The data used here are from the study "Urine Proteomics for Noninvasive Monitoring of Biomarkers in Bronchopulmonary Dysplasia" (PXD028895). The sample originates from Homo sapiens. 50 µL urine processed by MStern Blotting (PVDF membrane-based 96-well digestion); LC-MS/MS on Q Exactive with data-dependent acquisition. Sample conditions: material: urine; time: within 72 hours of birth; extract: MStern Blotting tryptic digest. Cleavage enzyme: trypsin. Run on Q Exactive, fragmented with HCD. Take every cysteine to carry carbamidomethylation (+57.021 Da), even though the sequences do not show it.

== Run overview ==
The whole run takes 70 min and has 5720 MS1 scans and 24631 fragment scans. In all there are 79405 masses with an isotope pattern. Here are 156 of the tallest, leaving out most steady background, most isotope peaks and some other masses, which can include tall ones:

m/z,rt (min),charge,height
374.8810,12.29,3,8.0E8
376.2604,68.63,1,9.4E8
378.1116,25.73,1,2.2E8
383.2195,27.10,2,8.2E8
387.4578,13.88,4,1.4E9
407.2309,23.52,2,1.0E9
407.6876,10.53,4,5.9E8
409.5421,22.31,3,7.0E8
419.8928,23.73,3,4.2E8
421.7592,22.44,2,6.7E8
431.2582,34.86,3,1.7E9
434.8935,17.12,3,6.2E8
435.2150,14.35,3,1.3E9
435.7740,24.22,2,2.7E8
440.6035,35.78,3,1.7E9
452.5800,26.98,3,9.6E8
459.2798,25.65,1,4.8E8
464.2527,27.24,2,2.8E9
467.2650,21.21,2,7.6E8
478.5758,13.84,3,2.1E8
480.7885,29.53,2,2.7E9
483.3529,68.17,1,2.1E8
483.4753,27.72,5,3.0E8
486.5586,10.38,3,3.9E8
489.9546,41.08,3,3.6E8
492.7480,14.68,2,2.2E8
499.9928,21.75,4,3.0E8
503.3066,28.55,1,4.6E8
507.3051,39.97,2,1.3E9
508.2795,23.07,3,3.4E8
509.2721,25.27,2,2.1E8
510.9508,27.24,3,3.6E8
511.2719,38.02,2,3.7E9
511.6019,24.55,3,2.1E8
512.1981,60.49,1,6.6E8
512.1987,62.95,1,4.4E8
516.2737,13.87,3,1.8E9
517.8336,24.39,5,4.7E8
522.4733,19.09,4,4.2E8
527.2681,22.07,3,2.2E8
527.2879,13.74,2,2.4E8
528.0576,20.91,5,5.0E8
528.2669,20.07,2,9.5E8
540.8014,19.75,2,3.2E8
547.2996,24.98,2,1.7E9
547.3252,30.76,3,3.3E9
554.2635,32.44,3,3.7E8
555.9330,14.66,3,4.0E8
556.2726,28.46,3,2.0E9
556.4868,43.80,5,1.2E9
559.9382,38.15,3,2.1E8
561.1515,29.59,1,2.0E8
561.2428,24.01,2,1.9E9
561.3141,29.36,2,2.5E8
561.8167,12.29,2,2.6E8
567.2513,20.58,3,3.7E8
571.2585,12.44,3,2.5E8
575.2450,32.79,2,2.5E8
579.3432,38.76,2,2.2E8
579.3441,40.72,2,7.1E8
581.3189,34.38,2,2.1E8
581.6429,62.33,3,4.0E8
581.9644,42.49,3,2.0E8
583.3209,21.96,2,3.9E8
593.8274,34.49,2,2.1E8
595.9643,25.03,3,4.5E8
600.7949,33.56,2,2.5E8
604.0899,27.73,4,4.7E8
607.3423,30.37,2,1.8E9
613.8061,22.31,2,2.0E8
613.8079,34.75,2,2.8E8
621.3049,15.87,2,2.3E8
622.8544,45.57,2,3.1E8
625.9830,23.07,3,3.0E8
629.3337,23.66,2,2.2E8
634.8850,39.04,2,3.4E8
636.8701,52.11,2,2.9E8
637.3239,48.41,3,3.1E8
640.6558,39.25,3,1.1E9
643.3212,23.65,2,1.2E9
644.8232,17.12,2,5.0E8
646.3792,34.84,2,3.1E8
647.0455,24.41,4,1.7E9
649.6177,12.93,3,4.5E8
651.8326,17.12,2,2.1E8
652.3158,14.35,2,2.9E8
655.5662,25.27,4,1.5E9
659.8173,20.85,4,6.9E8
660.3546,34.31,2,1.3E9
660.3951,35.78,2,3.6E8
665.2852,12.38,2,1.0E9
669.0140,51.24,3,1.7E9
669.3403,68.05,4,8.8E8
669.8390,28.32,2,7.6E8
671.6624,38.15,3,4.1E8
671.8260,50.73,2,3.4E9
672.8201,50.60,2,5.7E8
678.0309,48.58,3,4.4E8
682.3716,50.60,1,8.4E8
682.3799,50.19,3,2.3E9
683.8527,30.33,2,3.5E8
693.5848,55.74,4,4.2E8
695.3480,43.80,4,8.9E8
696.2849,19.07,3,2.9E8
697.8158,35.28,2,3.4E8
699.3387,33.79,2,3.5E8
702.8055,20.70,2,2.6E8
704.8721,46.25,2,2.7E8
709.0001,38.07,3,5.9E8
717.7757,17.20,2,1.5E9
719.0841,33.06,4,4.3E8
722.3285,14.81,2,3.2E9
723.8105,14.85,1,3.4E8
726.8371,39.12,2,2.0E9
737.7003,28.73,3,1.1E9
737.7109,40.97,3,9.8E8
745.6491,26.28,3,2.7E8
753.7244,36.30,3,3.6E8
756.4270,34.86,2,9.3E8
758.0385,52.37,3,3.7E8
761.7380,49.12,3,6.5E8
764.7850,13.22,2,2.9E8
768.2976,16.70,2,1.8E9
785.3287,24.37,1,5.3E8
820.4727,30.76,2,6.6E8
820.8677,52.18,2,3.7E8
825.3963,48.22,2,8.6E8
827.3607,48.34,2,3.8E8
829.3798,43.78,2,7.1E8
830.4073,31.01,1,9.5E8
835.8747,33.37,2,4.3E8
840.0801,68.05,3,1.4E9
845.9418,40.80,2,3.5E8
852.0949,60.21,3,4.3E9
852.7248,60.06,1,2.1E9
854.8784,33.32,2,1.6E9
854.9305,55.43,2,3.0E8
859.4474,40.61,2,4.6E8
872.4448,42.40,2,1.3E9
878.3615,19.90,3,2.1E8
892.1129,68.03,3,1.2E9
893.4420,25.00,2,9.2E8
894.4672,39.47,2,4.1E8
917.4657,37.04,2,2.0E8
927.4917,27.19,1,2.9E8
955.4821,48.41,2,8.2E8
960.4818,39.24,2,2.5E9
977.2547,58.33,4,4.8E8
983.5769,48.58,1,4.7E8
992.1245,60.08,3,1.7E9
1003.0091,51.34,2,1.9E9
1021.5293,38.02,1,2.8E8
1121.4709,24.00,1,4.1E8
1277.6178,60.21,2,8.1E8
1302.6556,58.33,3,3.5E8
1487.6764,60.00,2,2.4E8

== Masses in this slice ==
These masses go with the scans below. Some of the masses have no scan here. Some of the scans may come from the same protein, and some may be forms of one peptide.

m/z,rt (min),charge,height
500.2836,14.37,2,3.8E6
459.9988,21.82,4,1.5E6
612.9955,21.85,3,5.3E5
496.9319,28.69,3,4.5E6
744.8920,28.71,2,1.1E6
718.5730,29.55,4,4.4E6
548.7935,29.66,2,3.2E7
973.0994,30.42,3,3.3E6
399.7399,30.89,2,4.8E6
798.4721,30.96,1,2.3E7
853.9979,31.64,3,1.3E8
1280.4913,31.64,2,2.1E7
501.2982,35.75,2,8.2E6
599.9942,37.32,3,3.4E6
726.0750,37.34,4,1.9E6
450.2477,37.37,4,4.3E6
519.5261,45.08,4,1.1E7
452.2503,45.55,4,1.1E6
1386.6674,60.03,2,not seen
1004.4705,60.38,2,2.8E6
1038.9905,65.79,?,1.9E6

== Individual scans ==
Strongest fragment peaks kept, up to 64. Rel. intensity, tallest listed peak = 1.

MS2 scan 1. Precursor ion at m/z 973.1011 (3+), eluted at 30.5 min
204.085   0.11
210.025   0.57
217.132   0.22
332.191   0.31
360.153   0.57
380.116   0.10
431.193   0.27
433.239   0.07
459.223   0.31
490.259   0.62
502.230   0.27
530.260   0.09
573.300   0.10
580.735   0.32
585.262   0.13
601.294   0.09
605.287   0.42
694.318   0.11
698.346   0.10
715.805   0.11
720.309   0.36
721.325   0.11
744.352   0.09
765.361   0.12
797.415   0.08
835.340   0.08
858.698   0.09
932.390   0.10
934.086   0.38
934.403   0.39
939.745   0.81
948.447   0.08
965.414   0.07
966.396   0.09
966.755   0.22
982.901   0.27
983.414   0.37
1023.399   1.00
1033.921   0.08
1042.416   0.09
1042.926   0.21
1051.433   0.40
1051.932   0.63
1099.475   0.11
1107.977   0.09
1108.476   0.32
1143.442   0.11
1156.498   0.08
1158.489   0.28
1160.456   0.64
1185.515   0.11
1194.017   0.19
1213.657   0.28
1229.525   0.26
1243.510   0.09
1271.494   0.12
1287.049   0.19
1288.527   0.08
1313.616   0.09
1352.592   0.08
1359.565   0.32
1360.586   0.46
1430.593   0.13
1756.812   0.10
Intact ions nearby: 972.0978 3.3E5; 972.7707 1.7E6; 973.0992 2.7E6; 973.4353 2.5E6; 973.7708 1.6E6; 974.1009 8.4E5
Peak identities:
332.191	y3
360.153	PFD internal
431.193	PFDA internal
433.239	y4
459.223	b4
490.259	y5
502.230	PFDAA internal
530.260	b5
573.300	a6
580.735	y11++
601.294	b6
605.287	y6
715.805	y14++
720.309	y7
744.352	b14++
797.415	b8-H2O
835.340	y8
858.698	y25+++
966.396	y9
983.414	y19++
1023.399	y10
1042.926	y20-H2O++
1051.932	y20++
1099.475	b21++
1108.476	y21++
1143.442	y11-NH3
1160.456	y11
1185.515	y23-H2O++
1271.494	y12-NH3
1288.527	y12
1352.592	y26-NH3++
1359.565	y13
1430.593	y14
Match: VPFDAATLHTS[+27.9949]TAM[+15.9949]AAQHGMDDDGTGQK
Conf.: very low
Other candidates: VPFDAATLHT[+27.9949]STAM[+15.9949]AAQHGMDDDGTGQK (very low); VPFDAATLHTST[+27.9949]AM[+15.9949]AAQHGMDDDGTGQK (very low)
These differ only in where the modification sits.

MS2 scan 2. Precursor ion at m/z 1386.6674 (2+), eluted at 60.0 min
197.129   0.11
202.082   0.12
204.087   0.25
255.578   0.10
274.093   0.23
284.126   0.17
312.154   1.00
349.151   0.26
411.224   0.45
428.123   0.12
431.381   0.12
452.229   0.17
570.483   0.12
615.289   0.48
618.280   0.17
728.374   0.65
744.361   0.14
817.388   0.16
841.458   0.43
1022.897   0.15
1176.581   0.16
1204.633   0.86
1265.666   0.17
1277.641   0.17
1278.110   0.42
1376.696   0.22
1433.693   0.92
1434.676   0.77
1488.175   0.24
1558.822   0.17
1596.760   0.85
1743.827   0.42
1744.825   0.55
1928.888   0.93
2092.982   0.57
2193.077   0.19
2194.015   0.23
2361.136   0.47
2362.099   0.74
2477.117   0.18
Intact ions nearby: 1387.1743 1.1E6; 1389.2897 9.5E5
Peak identities:
197.129	b2
284.126	DPA internal
312.154	PVD internal
411.224	b4
452.229	y3
615.289	y4
728.374	y5
841.458	y6
1204.633	y9
1376.696	y11
1433.693	y12
1596.760	y13
1743.827	y14
1744.825	y14 iso1
2092.982	y17
2194.015	y18
2362.099	y20
2477.117	y21
Match: VPVDPATYGQ[+0.9840]FYGGDSYIILYNYR
Conf.: low
Other candidates: VPVDPATYGQFYGGDSYIILYNYR as its M+1 isotope (very low)
Deamidation and a 13C precursor both add about 1 Da.

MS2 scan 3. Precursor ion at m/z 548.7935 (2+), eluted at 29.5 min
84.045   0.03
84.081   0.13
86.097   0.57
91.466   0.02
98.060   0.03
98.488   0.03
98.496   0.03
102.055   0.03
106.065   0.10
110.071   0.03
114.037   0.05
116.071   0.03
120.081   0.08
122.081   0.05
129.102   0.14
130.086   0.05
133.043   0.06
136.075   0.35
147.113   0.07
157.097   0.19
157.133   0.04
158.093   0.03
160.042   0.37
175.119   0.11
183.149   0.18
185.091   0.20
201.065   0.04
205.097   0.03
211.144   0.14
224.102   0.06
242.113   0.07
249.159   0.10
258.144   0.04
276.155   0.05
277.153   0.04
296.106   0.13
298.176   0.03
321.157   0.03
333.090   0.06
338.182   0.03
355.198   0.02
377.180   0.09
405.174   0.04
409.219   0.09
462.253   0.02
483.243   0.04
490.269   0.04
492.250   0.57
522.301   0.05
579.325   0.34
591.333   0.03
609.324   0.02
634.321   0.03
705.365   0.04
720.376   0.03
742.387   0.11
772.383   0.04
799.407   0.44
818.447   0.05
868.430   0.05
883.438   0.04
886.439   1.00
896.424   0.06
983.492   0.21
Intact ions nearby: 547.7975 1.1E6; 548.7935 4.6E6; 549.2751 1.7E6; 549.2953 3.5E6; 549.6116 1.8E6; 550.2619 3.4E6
Peak identities:
86.097	L/I immonium
136.075	Y immonium
157.097	PS-CO internal
158.093	y1-NH3
175.119	y1
183.149	a2
185.091	PS internal
211.144	b2
224.102	PSG-H2O internal
242.113	PSG internal
298.176	b3
321.157	y2-NH3
338.182	y2
355.198	b4
405.174	PSGY internal
409.219	y3
483.243	y9-H2O++
492.250	y9++
522.301	y4
579.325	y5
742.387	y6
799.407	y7
868.430	y8-H2O
886.439	y8
983.492	y9
Match: LPSGYGLAYR
Conf.: very high

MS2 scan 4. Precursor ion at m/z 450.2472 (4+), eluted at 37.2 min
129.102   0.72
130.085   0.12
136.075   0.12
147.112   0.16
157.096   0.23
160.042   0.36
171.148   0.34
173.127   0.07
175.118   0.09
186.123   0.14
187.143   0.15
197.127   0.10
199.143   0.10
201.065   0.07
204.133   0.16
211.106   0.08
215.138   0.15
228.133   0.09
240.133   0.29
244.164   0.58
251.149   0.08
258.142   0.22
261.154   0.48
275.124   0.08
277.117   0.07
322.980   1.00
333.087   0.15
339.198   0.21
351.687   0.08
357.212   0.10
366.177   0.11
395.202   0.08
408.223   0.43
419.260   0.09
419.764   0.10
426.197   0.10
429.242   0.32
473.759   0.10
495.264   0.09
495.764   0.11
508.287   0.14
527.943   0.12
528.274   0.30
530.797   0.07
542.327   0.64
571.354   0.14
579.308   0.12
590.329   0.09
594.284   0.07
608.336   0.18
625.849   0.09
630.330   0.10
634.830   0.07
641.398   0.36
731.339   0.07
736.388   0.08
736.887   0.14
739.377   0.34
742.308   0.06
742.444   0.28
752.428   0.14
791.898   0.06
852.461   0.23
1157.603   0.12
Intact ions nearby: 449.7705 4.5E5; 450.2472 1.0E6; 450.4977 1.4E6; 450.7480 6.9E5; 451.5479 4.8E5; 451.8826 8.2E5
Peak identities:
129.102	y1-H2O
130.085	y1-NH3
147.112	y1
171.148	a2
186.123	y2-H2O
199.143	b2
204.133	y2
261.154	y3
408.223	y4
473.759	b9++
495.264	y9++
495.764	y9++ iso1
579.308	y11++
590.329	y6-H2O
608.336	y6
630.330	b12-H2O++
634.830	y12-H2O++
736.388	y14++
739.377	y7
791.898	y15-NH3++
852.461	y8
1157.603	y11
Match: VVQGKEPAHLMSLFGGK
Conf.: very high

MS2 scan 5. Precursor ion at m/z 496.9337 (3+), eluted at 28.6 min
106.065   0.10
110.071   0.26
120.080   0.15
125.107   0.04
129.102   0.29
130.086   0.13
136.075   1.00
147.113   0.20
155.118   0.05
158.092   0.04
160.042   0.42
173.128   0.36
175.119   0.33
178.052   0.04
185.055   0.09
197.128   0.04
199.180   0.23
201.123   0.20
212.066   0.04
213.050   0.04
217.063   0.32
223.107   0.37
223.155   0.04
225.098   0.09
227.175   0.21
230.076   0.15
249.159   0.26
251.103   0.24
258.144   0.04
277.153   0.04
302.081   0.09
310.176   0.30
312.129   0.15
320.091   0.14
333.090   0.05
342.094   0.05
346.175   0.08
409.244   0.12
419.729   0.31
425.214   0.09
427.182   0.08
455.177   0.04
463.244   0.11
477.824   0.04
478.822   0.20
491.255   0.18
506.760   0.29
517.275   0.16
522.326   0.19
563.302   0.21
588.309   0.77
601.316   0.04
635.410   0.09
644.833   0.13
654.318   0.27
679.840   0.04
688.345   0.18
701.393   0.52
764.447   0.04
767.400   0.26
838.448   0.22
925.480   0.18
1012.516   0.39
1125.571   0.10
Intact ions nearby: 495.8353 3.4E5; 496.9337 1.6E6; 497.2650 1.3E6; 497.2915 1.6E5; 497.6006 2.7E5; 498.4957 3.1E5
Peak identities:
110.071	H immonium
136.075	Y immonium
158.092	y1-NH3
173.128	a2
175.119	y1
201.123	b2
223.107	SY-CO internal
225.098	SH internal
249.159	YL-CO internal
251.103	SY internal
277.153	YL internal
312.129	SSH internal
346.175	b3-H2O
419.729	y7++
425.214	LSSH internal
463.244	y8++
491.255	p-NH3+++
506.760	y9++
517.275	y4
563.302	y10++
588.309	y5
644.833	y11++
679.840	y12-NH3++
688.345	y12++
701.393	y6
838.448	y7
925.480	y8
1012.516	y9
Match: LSYLSSHIANVER
Conf.: very high

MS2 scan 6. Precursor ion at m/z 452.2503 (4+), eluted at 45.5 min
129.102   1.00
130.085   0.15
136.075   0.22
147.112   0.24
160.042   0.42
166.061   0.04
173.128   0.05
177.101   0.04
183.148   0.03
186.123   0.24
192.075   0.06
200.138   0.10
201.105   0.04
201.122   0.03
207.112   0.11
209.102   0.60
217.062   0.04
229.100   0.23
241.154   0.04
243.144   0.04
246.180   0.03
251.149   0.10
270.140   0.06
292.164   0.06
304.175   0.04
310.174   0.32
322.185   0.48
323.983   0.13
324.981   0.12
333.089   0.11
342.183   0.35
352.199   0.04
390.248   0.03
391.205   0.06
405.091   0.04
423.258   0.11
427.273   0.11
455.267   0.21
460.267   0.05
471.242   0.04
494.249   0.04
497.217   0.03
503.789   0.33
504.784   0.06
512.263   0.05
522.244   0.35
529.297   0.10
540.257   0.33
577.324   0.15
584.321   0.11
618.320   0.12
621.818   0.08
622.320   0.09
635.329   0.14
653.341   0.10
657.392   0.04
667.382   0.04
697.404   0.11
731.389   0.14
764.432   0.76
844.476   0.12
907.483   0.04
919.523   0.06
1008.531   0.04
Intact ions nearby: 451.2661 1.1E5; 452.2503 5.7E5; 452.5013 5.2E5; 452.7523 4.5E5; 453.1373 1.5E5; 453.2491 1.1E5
Peak identities:
129.102	y1-H2O
130.085	y1-NH3
136.075	Y immonium
147.112	y1
173.128	SL-CO internal
186.123	GK internal
201.105	PM-CO internal
201.122	SL internal
209.102	b2
229.100	PM internal
243.144	GGK internal
251.149	HL internal
292.164	y2-H2O
304.175	b3-H2O
310.174	y2
322.185	b3
342.183	PMI internal
423.258	y3
455.267	PMII internal
503.789	y9++
512.263	a5
522.244	b5-H2O
540.257	b5
577.324	y10++
635.329	b6-H2O
653.341	b6
667.382	y5
764.432	y6
Match: AHLMSLFGGKPMIIYK
Conf.: very high

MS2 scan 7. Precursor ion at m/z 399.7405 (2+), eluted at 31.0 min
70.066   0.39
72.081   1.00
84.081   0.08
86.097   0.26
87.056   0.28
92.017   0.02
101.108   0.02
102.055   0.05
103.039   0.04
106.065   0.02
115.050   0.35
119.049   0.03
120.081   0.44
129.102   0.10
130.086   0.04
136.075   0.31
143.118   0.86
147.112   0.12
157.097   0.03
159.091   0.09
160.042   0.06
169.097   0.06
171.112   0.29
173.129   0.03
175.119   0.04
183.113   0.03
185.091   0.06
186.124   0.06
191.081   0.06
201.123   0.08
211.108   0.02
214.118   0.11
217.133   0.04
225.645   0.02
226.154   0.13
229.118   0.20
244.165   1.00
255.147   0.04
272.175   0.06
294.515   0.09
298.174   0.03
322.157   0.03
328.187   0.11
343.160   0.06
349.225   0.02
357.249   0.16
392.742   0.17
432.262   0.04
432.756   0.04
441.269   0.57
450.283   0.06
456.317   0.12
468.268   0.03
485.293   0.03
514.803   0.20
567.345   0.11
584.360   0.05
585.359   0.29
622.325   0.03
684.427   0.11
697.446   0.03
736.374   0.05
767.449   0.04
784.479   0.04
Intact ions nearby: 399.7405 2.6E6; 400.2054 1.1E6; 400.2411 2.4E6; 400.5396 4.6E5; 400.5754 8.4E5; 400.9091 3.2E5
Peak identities:
70.066	P immonium
72.081	V immonium
84.081	K-NH3 immonium
86.097	L/I immonium
87.056	a1
101.108	K immonium
102.055	E immonium
115.050	b1
129.102	y1-H2O
130.086	y1-NH3
147.112	y1
186.124	a2
201.123	VE-CO internal
211.108	VE-H2O internal
214.118	b2
226.154	y2-H2O
229.118	VE internal
244.165	y2
328.187	VEV internal
343.160	b3
357.249	y3
441.269	VEVL internal
456.317	y4
567.345	y5-H2O
585.359	y5
684.427	y6
Match: [+43.0058]-AVEVLPK
Conf.: high

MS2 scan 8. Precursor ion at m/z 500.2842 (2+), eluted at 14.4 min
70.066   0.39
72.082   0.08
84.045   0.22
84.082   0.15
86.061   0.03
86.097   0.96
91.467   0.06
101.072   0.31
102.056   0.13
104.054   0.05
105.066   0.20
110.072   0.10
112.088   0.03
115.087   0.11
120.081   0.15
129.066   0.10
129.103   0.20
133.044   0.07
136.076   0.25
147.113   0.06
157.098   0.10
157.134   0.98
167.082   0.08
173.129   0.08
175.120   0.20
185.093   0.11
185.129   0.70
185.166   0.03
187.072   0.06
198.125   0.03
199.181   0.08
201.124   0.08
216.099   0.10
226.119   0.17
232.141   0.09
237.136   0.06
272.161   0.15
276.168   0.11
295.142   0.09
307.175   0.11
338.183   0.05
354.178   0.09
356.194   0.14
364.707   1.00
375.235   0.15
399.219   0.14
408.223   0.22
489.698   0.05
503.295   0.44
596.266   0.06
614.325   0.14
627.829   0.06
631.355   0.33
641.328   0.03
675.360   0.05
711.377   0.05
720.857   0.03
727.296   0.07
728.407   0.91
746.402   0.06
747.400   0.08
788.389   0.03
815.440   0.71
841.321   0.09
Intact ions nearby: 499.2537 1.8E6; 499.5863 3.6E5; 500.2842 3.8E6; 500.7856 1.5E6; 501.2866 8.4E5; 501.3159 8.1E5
Peak identities:
70.066	P immonium
72.082	V immonium
84.045	Q-NH3 immonium
86.097	L/I immonium
101.072	Q immonium
112.088	R-NH3 immonium
157.098	SP-CO internal
157.134	a2
167.082	SP-H2O internal
173.129	LS-CO internal
175.120	y1
185.093	SP internal
185.129	b2
198.125	PQ-CO internal
201.124	LS internal
226.119	PQ internal
272.161	b3
276.168	y2
307.175	y5-H2O++
354.178	PQQ internal
356.194	y6-NH3++
364.707	y6++
375.235	y3
399.219	y7-H2O++
408.223	y7++
503.295	y4
614.325	y5-NH3
631.355	y5
711.377	y6-NH3
728.407	y6
815.440	y7
Match: ALSPQQVTR
Conf.: very high

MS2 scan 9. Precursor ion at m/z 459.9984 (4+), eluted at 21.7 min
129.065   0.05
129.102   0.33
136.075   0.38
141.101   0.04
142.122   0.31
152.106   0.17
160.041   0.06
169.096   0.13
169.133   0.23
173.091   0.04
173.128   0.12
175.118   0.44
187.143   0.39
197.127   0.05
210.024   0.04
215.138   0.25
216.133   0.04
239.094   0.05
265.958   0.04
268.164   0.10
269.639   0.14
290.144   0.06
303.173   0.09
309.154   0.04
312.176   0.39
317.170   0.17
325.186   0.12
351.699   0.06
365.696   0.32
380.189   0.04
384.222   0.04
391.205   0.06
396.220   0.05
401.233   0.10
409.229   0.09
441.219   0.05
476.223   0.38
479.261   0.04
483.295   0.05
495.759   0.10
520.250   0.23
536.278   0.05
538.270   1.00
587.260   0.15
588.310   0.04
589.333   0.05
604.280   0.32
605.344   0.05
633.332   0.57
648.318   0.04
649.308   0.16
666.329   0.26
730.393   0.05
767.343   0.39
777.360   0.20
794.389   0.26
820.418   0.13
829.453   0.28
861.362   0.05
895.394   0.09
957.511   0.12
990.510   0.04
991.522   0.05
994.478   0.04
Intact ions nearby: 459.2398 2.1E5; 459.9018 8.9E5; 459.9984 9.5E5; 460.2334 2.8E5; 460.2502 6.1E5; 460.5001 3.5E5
Peak identities:
175.118	y1
187.143	a2
197.127	b2-H2O
215.138	b2
269.639	y4++
303.173	b6++
312.176	y2
325.186	PVQ internal
380.189	HEL internal
391.205	PGVH internal
441.219	y3
479.261	VHEL internal
495.759	y8++
520.250	PGVHE internal
538.270	y4
605.344	b6
633.332	PGVHEL internal
648.318	y5-H2O
649.308	y5-NH3
666.329	y5
777.360	y6-NH3
794.389	y6
829.453	b8-H2O
990.510	y8
991.522	y8 iso1
Match: LTPGVHELPVQQPEHR
Conf.: very high
Likely interfering peptide: SKPAVQYQWDR [z=3] - b2 216.133, y2 290.144, b4 384.222, y3 476.223, y4 604.280, y5 767.343

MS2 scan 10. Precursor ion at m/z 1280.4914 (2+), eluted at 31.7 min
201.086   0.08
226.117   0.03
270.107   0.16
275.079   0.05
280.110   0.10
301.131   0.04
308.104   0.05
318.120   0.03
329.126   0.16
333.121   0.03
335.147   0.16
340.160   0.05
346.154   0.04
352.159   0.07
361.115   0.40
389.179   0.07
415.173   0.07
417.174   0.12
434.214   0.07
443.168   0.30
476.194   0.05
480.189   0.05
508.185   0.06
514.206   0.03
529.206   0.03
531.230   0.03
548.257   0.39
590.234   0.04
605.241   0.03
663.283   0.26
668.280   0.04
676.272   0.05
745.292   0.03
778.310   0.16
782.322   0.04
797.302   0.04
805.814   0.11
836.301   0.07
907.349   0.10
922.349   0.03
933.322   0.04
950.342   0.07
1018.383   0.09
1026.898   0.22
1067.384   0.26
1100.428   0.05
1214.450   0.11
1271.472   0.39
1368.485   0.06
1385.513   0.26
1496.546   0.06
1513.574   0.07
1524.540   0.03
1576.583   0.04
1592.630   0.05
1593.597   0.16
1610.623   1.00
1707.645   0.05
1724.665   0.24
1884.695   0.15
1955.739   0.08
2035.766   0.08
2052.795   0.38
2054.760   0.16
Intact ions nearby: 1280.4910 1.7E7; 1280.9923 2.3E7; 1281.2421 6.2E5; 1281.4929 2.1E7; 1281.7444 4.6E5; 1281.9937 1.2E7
Peak identities:
201.086	b2
226.117	PQ internal
275.079	CN internal
280.110	CF-CO internal
308.104	CF internal
318.120	y2-NH3
329.126	PAC internal
333.121	a3
335.147	y2
340.160	NPQ internal
361.115	b3
434.214	y3
443.168	PACN internal
476.194	CFPA internal
480.189	a4
508.185	b4
531.230	y4-NH3
548.257	y4
605.241	b5
663.283	y5
668.280	PACNPQ internal
676.272	b6
778.310	y6
797.302	y13-NH3++
805.814	y13++
836.301	b7
907.349	y7
922.349	a8
933.322	b8-NH3
950.342	b8
1018.383	y17-NH3++
1026.898	y17++
1067.384	y8
1100.428	y18++
1214.450	y9
1271.472	y10
1368.485	y11-NH3
1385.513	y11
1496.546	y12-NH3
1513.574	y12
1593.597	y13-NH3
1610.623	y13
1707.645	y14-NH3
1724.665	y14
1884.695	y15
1955.739	y16
2035.766	y17-NH3
2052.795	y17
Match: AECFPACNPQNGFCEDDNVCR
Conf.: very high

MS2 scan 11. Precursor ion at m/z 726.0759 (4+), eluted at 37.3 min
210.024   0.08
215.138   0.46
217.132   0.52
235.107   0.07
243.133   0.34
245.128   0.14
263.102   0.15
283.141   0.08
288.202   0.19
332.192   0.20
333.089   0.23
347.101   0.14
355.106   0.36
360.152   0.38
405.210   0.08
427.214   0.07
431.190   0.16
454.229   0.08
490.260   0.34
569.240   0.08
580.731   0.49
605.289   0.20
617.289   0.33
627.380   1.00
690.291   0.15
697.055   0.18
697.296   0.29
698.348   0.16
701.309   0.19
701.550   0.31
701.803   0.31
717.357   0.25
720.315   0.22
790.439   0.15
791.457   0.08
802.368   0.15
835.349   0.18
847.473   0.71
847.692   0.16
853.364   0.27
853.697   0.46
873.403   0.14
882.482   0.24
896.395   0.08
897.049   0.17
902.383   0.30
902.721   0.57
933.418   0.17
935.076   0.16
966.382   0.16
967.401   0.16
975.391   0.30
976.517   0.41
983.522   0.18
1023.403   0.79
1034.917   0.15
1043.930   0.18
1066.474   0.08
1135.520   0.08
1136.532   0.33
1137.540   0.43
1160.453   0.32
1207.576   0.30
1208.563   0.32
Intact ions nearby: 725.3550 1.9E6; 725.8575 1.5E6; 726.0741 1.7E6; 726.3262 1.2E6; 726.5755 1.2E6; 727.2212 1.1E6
Peak identities:
332.192	y3
360.152	PFD internal
431.190	PFDA internal
490.260	y5
580.731	y11++
605.289	y6
701.309	y27++++
720.315	y7
835.349	y8
853.364	y25+++
853.697	y25+++ iso1
902.383	y26+++
902.721	y26+++ iso1
966.382	y9
975.391	y19++
1023.403	y10
1034.917	y20-H2O++
1043.930	y20++
1160.453	y11
Match: VPFDAATLHTS[+27.9949]TAMAAQHGMDDDGTGQK
Conf.: very low
Other candidates: VPFDAATLHT[+27.9949]STAMAAQHGMDDDGTGQK (very low); VPFDAATLHTST[+27.9949]AMAAQHGMDDDGTGQK (very low)
These differ only in where the modification sits.

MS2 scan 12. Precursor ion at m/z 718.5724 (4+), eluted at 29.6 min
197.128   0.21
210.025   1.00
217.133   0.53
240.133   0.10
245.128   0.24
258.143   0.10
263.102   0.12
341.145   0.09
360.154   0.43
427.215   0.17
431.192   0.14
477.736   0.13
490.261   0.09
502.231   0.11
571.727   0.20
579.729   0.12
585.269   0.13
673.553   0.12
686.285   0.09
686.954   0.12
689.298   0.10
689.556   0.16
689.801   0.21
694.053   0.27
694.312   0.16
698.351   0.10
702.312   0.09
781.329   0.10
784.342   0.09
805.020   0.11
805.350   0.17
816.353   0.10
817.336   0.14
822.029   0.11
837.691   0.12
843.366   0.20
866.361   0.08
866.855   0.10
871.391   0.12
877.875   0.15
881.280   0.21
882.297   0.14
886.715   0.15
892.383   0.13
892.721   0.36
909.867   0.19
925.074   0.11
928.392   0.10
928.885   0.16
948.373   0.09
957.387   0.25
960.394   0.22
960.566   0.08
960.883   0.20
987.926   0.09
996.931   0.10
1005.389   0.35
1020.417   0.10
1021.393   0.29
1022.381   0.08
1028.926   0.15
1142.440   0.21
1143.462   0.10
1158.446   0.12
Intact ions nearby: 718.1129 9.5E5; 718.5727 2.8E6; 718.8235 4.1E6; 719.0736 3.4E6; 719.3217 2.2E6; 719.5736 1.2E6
Peak identities:
197.128	b2
258.143	y2-NH3
360.154	PFD internal
431.192	PFDA internal
490.261	y5
502.231	PFDAA internal
571.727	y11++
686.285	y20+++
702.312	y7
781.329	y23+++
805.020	y24+++
805.350	y24+++ iso1
817.336	y8
843.366	y25+++
866.361	y17++
866.855	y17++ iso1
877.875	y18-CH4SO++
892.383	y26+++
892.721	y26+++ iso1
909.867	y18++
928.392	y19-CH4SO++
928.885	y19-CH4SO++ iso1
948.373	y9
960.394	y19++
996.931	y20-CH4SO++
1005.389	y10
1020.417	y20-NH3++
1028.926	y20++
1142.440	y11
Match: VPFDAATLHTSTAM[+15.9949]AAQHGMDD[-18.0106]DGTGQK
Conf.: very low
Other candidates: VPFDAATLHTSTAM[+15.9949]AAQHGMDDD[-18.0106]GTGQK (very low); VPFDAATLHTSTAM[+15.9949]AAQHGMD[-18.0106]DDGTGQK (very low)
These differ only in where the modification sits.

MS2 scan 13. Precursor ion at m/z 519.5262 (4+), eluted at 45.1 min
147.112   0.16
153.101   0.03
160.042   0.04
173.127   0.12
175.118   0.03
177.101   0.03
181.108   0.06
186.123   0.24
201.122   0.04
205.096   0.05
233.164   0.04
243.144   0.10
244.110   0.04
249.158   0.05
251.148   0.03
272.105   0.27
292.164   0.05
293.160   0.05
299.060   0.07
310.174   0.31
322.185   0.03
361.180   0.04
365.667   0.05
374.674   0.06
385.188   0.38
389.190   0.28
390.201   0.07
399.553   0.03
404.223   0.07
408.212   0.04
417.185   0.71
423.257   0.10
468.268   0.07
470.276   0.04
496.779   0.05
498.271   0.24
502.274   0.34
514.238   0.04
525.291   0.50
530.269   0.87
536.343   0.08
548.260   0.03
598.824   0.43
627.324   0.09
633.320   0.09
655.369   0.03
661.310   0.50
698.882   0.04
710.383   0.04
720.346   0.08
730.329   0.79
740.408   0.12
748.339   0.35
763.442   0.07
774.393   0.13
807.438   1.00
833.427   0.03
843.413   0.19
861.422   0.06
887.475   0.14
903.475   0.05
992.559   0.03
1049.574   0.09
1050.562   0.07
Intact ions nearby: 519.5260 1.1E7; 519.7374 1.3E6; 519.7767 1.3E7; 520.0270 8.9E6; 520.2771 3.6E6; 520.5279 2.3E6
Peak identities: none made
Match: unknown

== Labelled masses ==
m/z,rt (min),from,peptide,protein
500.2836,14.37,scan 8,ALSPQQVTR,DLK1
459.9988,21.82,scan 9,LTPGVHELPVQQPEHR,DLK1
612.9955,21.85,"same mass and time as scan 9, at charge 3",LTPGVHELPVQQPEHR,DLK1
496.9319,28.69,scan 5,LSYLSSHIANVER,GSN
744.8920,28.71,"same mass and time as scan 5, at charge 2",LSYLSSHIANVER,GSN
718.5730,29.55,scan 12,VPFDAATLHTSTAM[+15.9949]AAQHGMDD[-18.0106]DGTGQK (site uncertain),GSN
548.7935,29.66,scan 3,LPSGYGLAYR,DLK1
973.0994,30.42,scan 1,VPFDAATLHTS[+27.9949]TAM[+15.9949]AAQHGMDDDGTGQK (site uncertain),GSN
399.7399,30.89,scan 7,[+43.0058]-AVEVLPK,GSN
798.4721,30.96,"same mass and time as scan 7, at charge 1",[+43.0058]-AVEVLPK,GSN
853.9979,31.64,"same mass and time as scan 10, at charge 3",AECFPACNPQNGFCEDDNVCR,DLK1
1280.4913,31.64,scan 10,AECFPACNPQNGFCEDDNVCR,DLK1
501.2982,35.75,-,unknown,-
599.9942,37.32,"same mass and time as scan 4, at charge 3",VVQGKEPAHLMSLFGGK,GSN
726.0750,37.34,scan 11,VPFDAATLHTS[+27.9949]TAMAAQHGMDDDGTGQK (only a guess),"GSN, if the peptide is right"
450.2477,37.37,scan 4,VVQGKEPAHLMSLFGGK,GSN
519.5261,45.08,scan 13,unknown,-
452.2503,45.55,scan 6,AHLMSLFGGKPMIIYK,GSN
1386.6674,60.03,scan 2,VPVDPATYGQ[+0.9840]FYGGDSYIILYNYR (uncertain),"GSN, if the peptide is right"
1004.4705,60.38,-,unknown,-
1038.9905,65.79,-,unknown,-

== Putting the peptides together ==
- Scans 1, 4, 5, 6, 7 and 12: 5 peptides of Gelsolin (GSN, P06396). These scans cover residues 407-447, 526-548 and 578-584 of its 782 residues. Scans 2 and 11 may belong here too.
- Scans 3, 8, 9 and 10: 4 peptides of Protein delta homolog 1 (DLK1, P80370). These scans cover residues 24-44 and 249-283 of its 383 residues.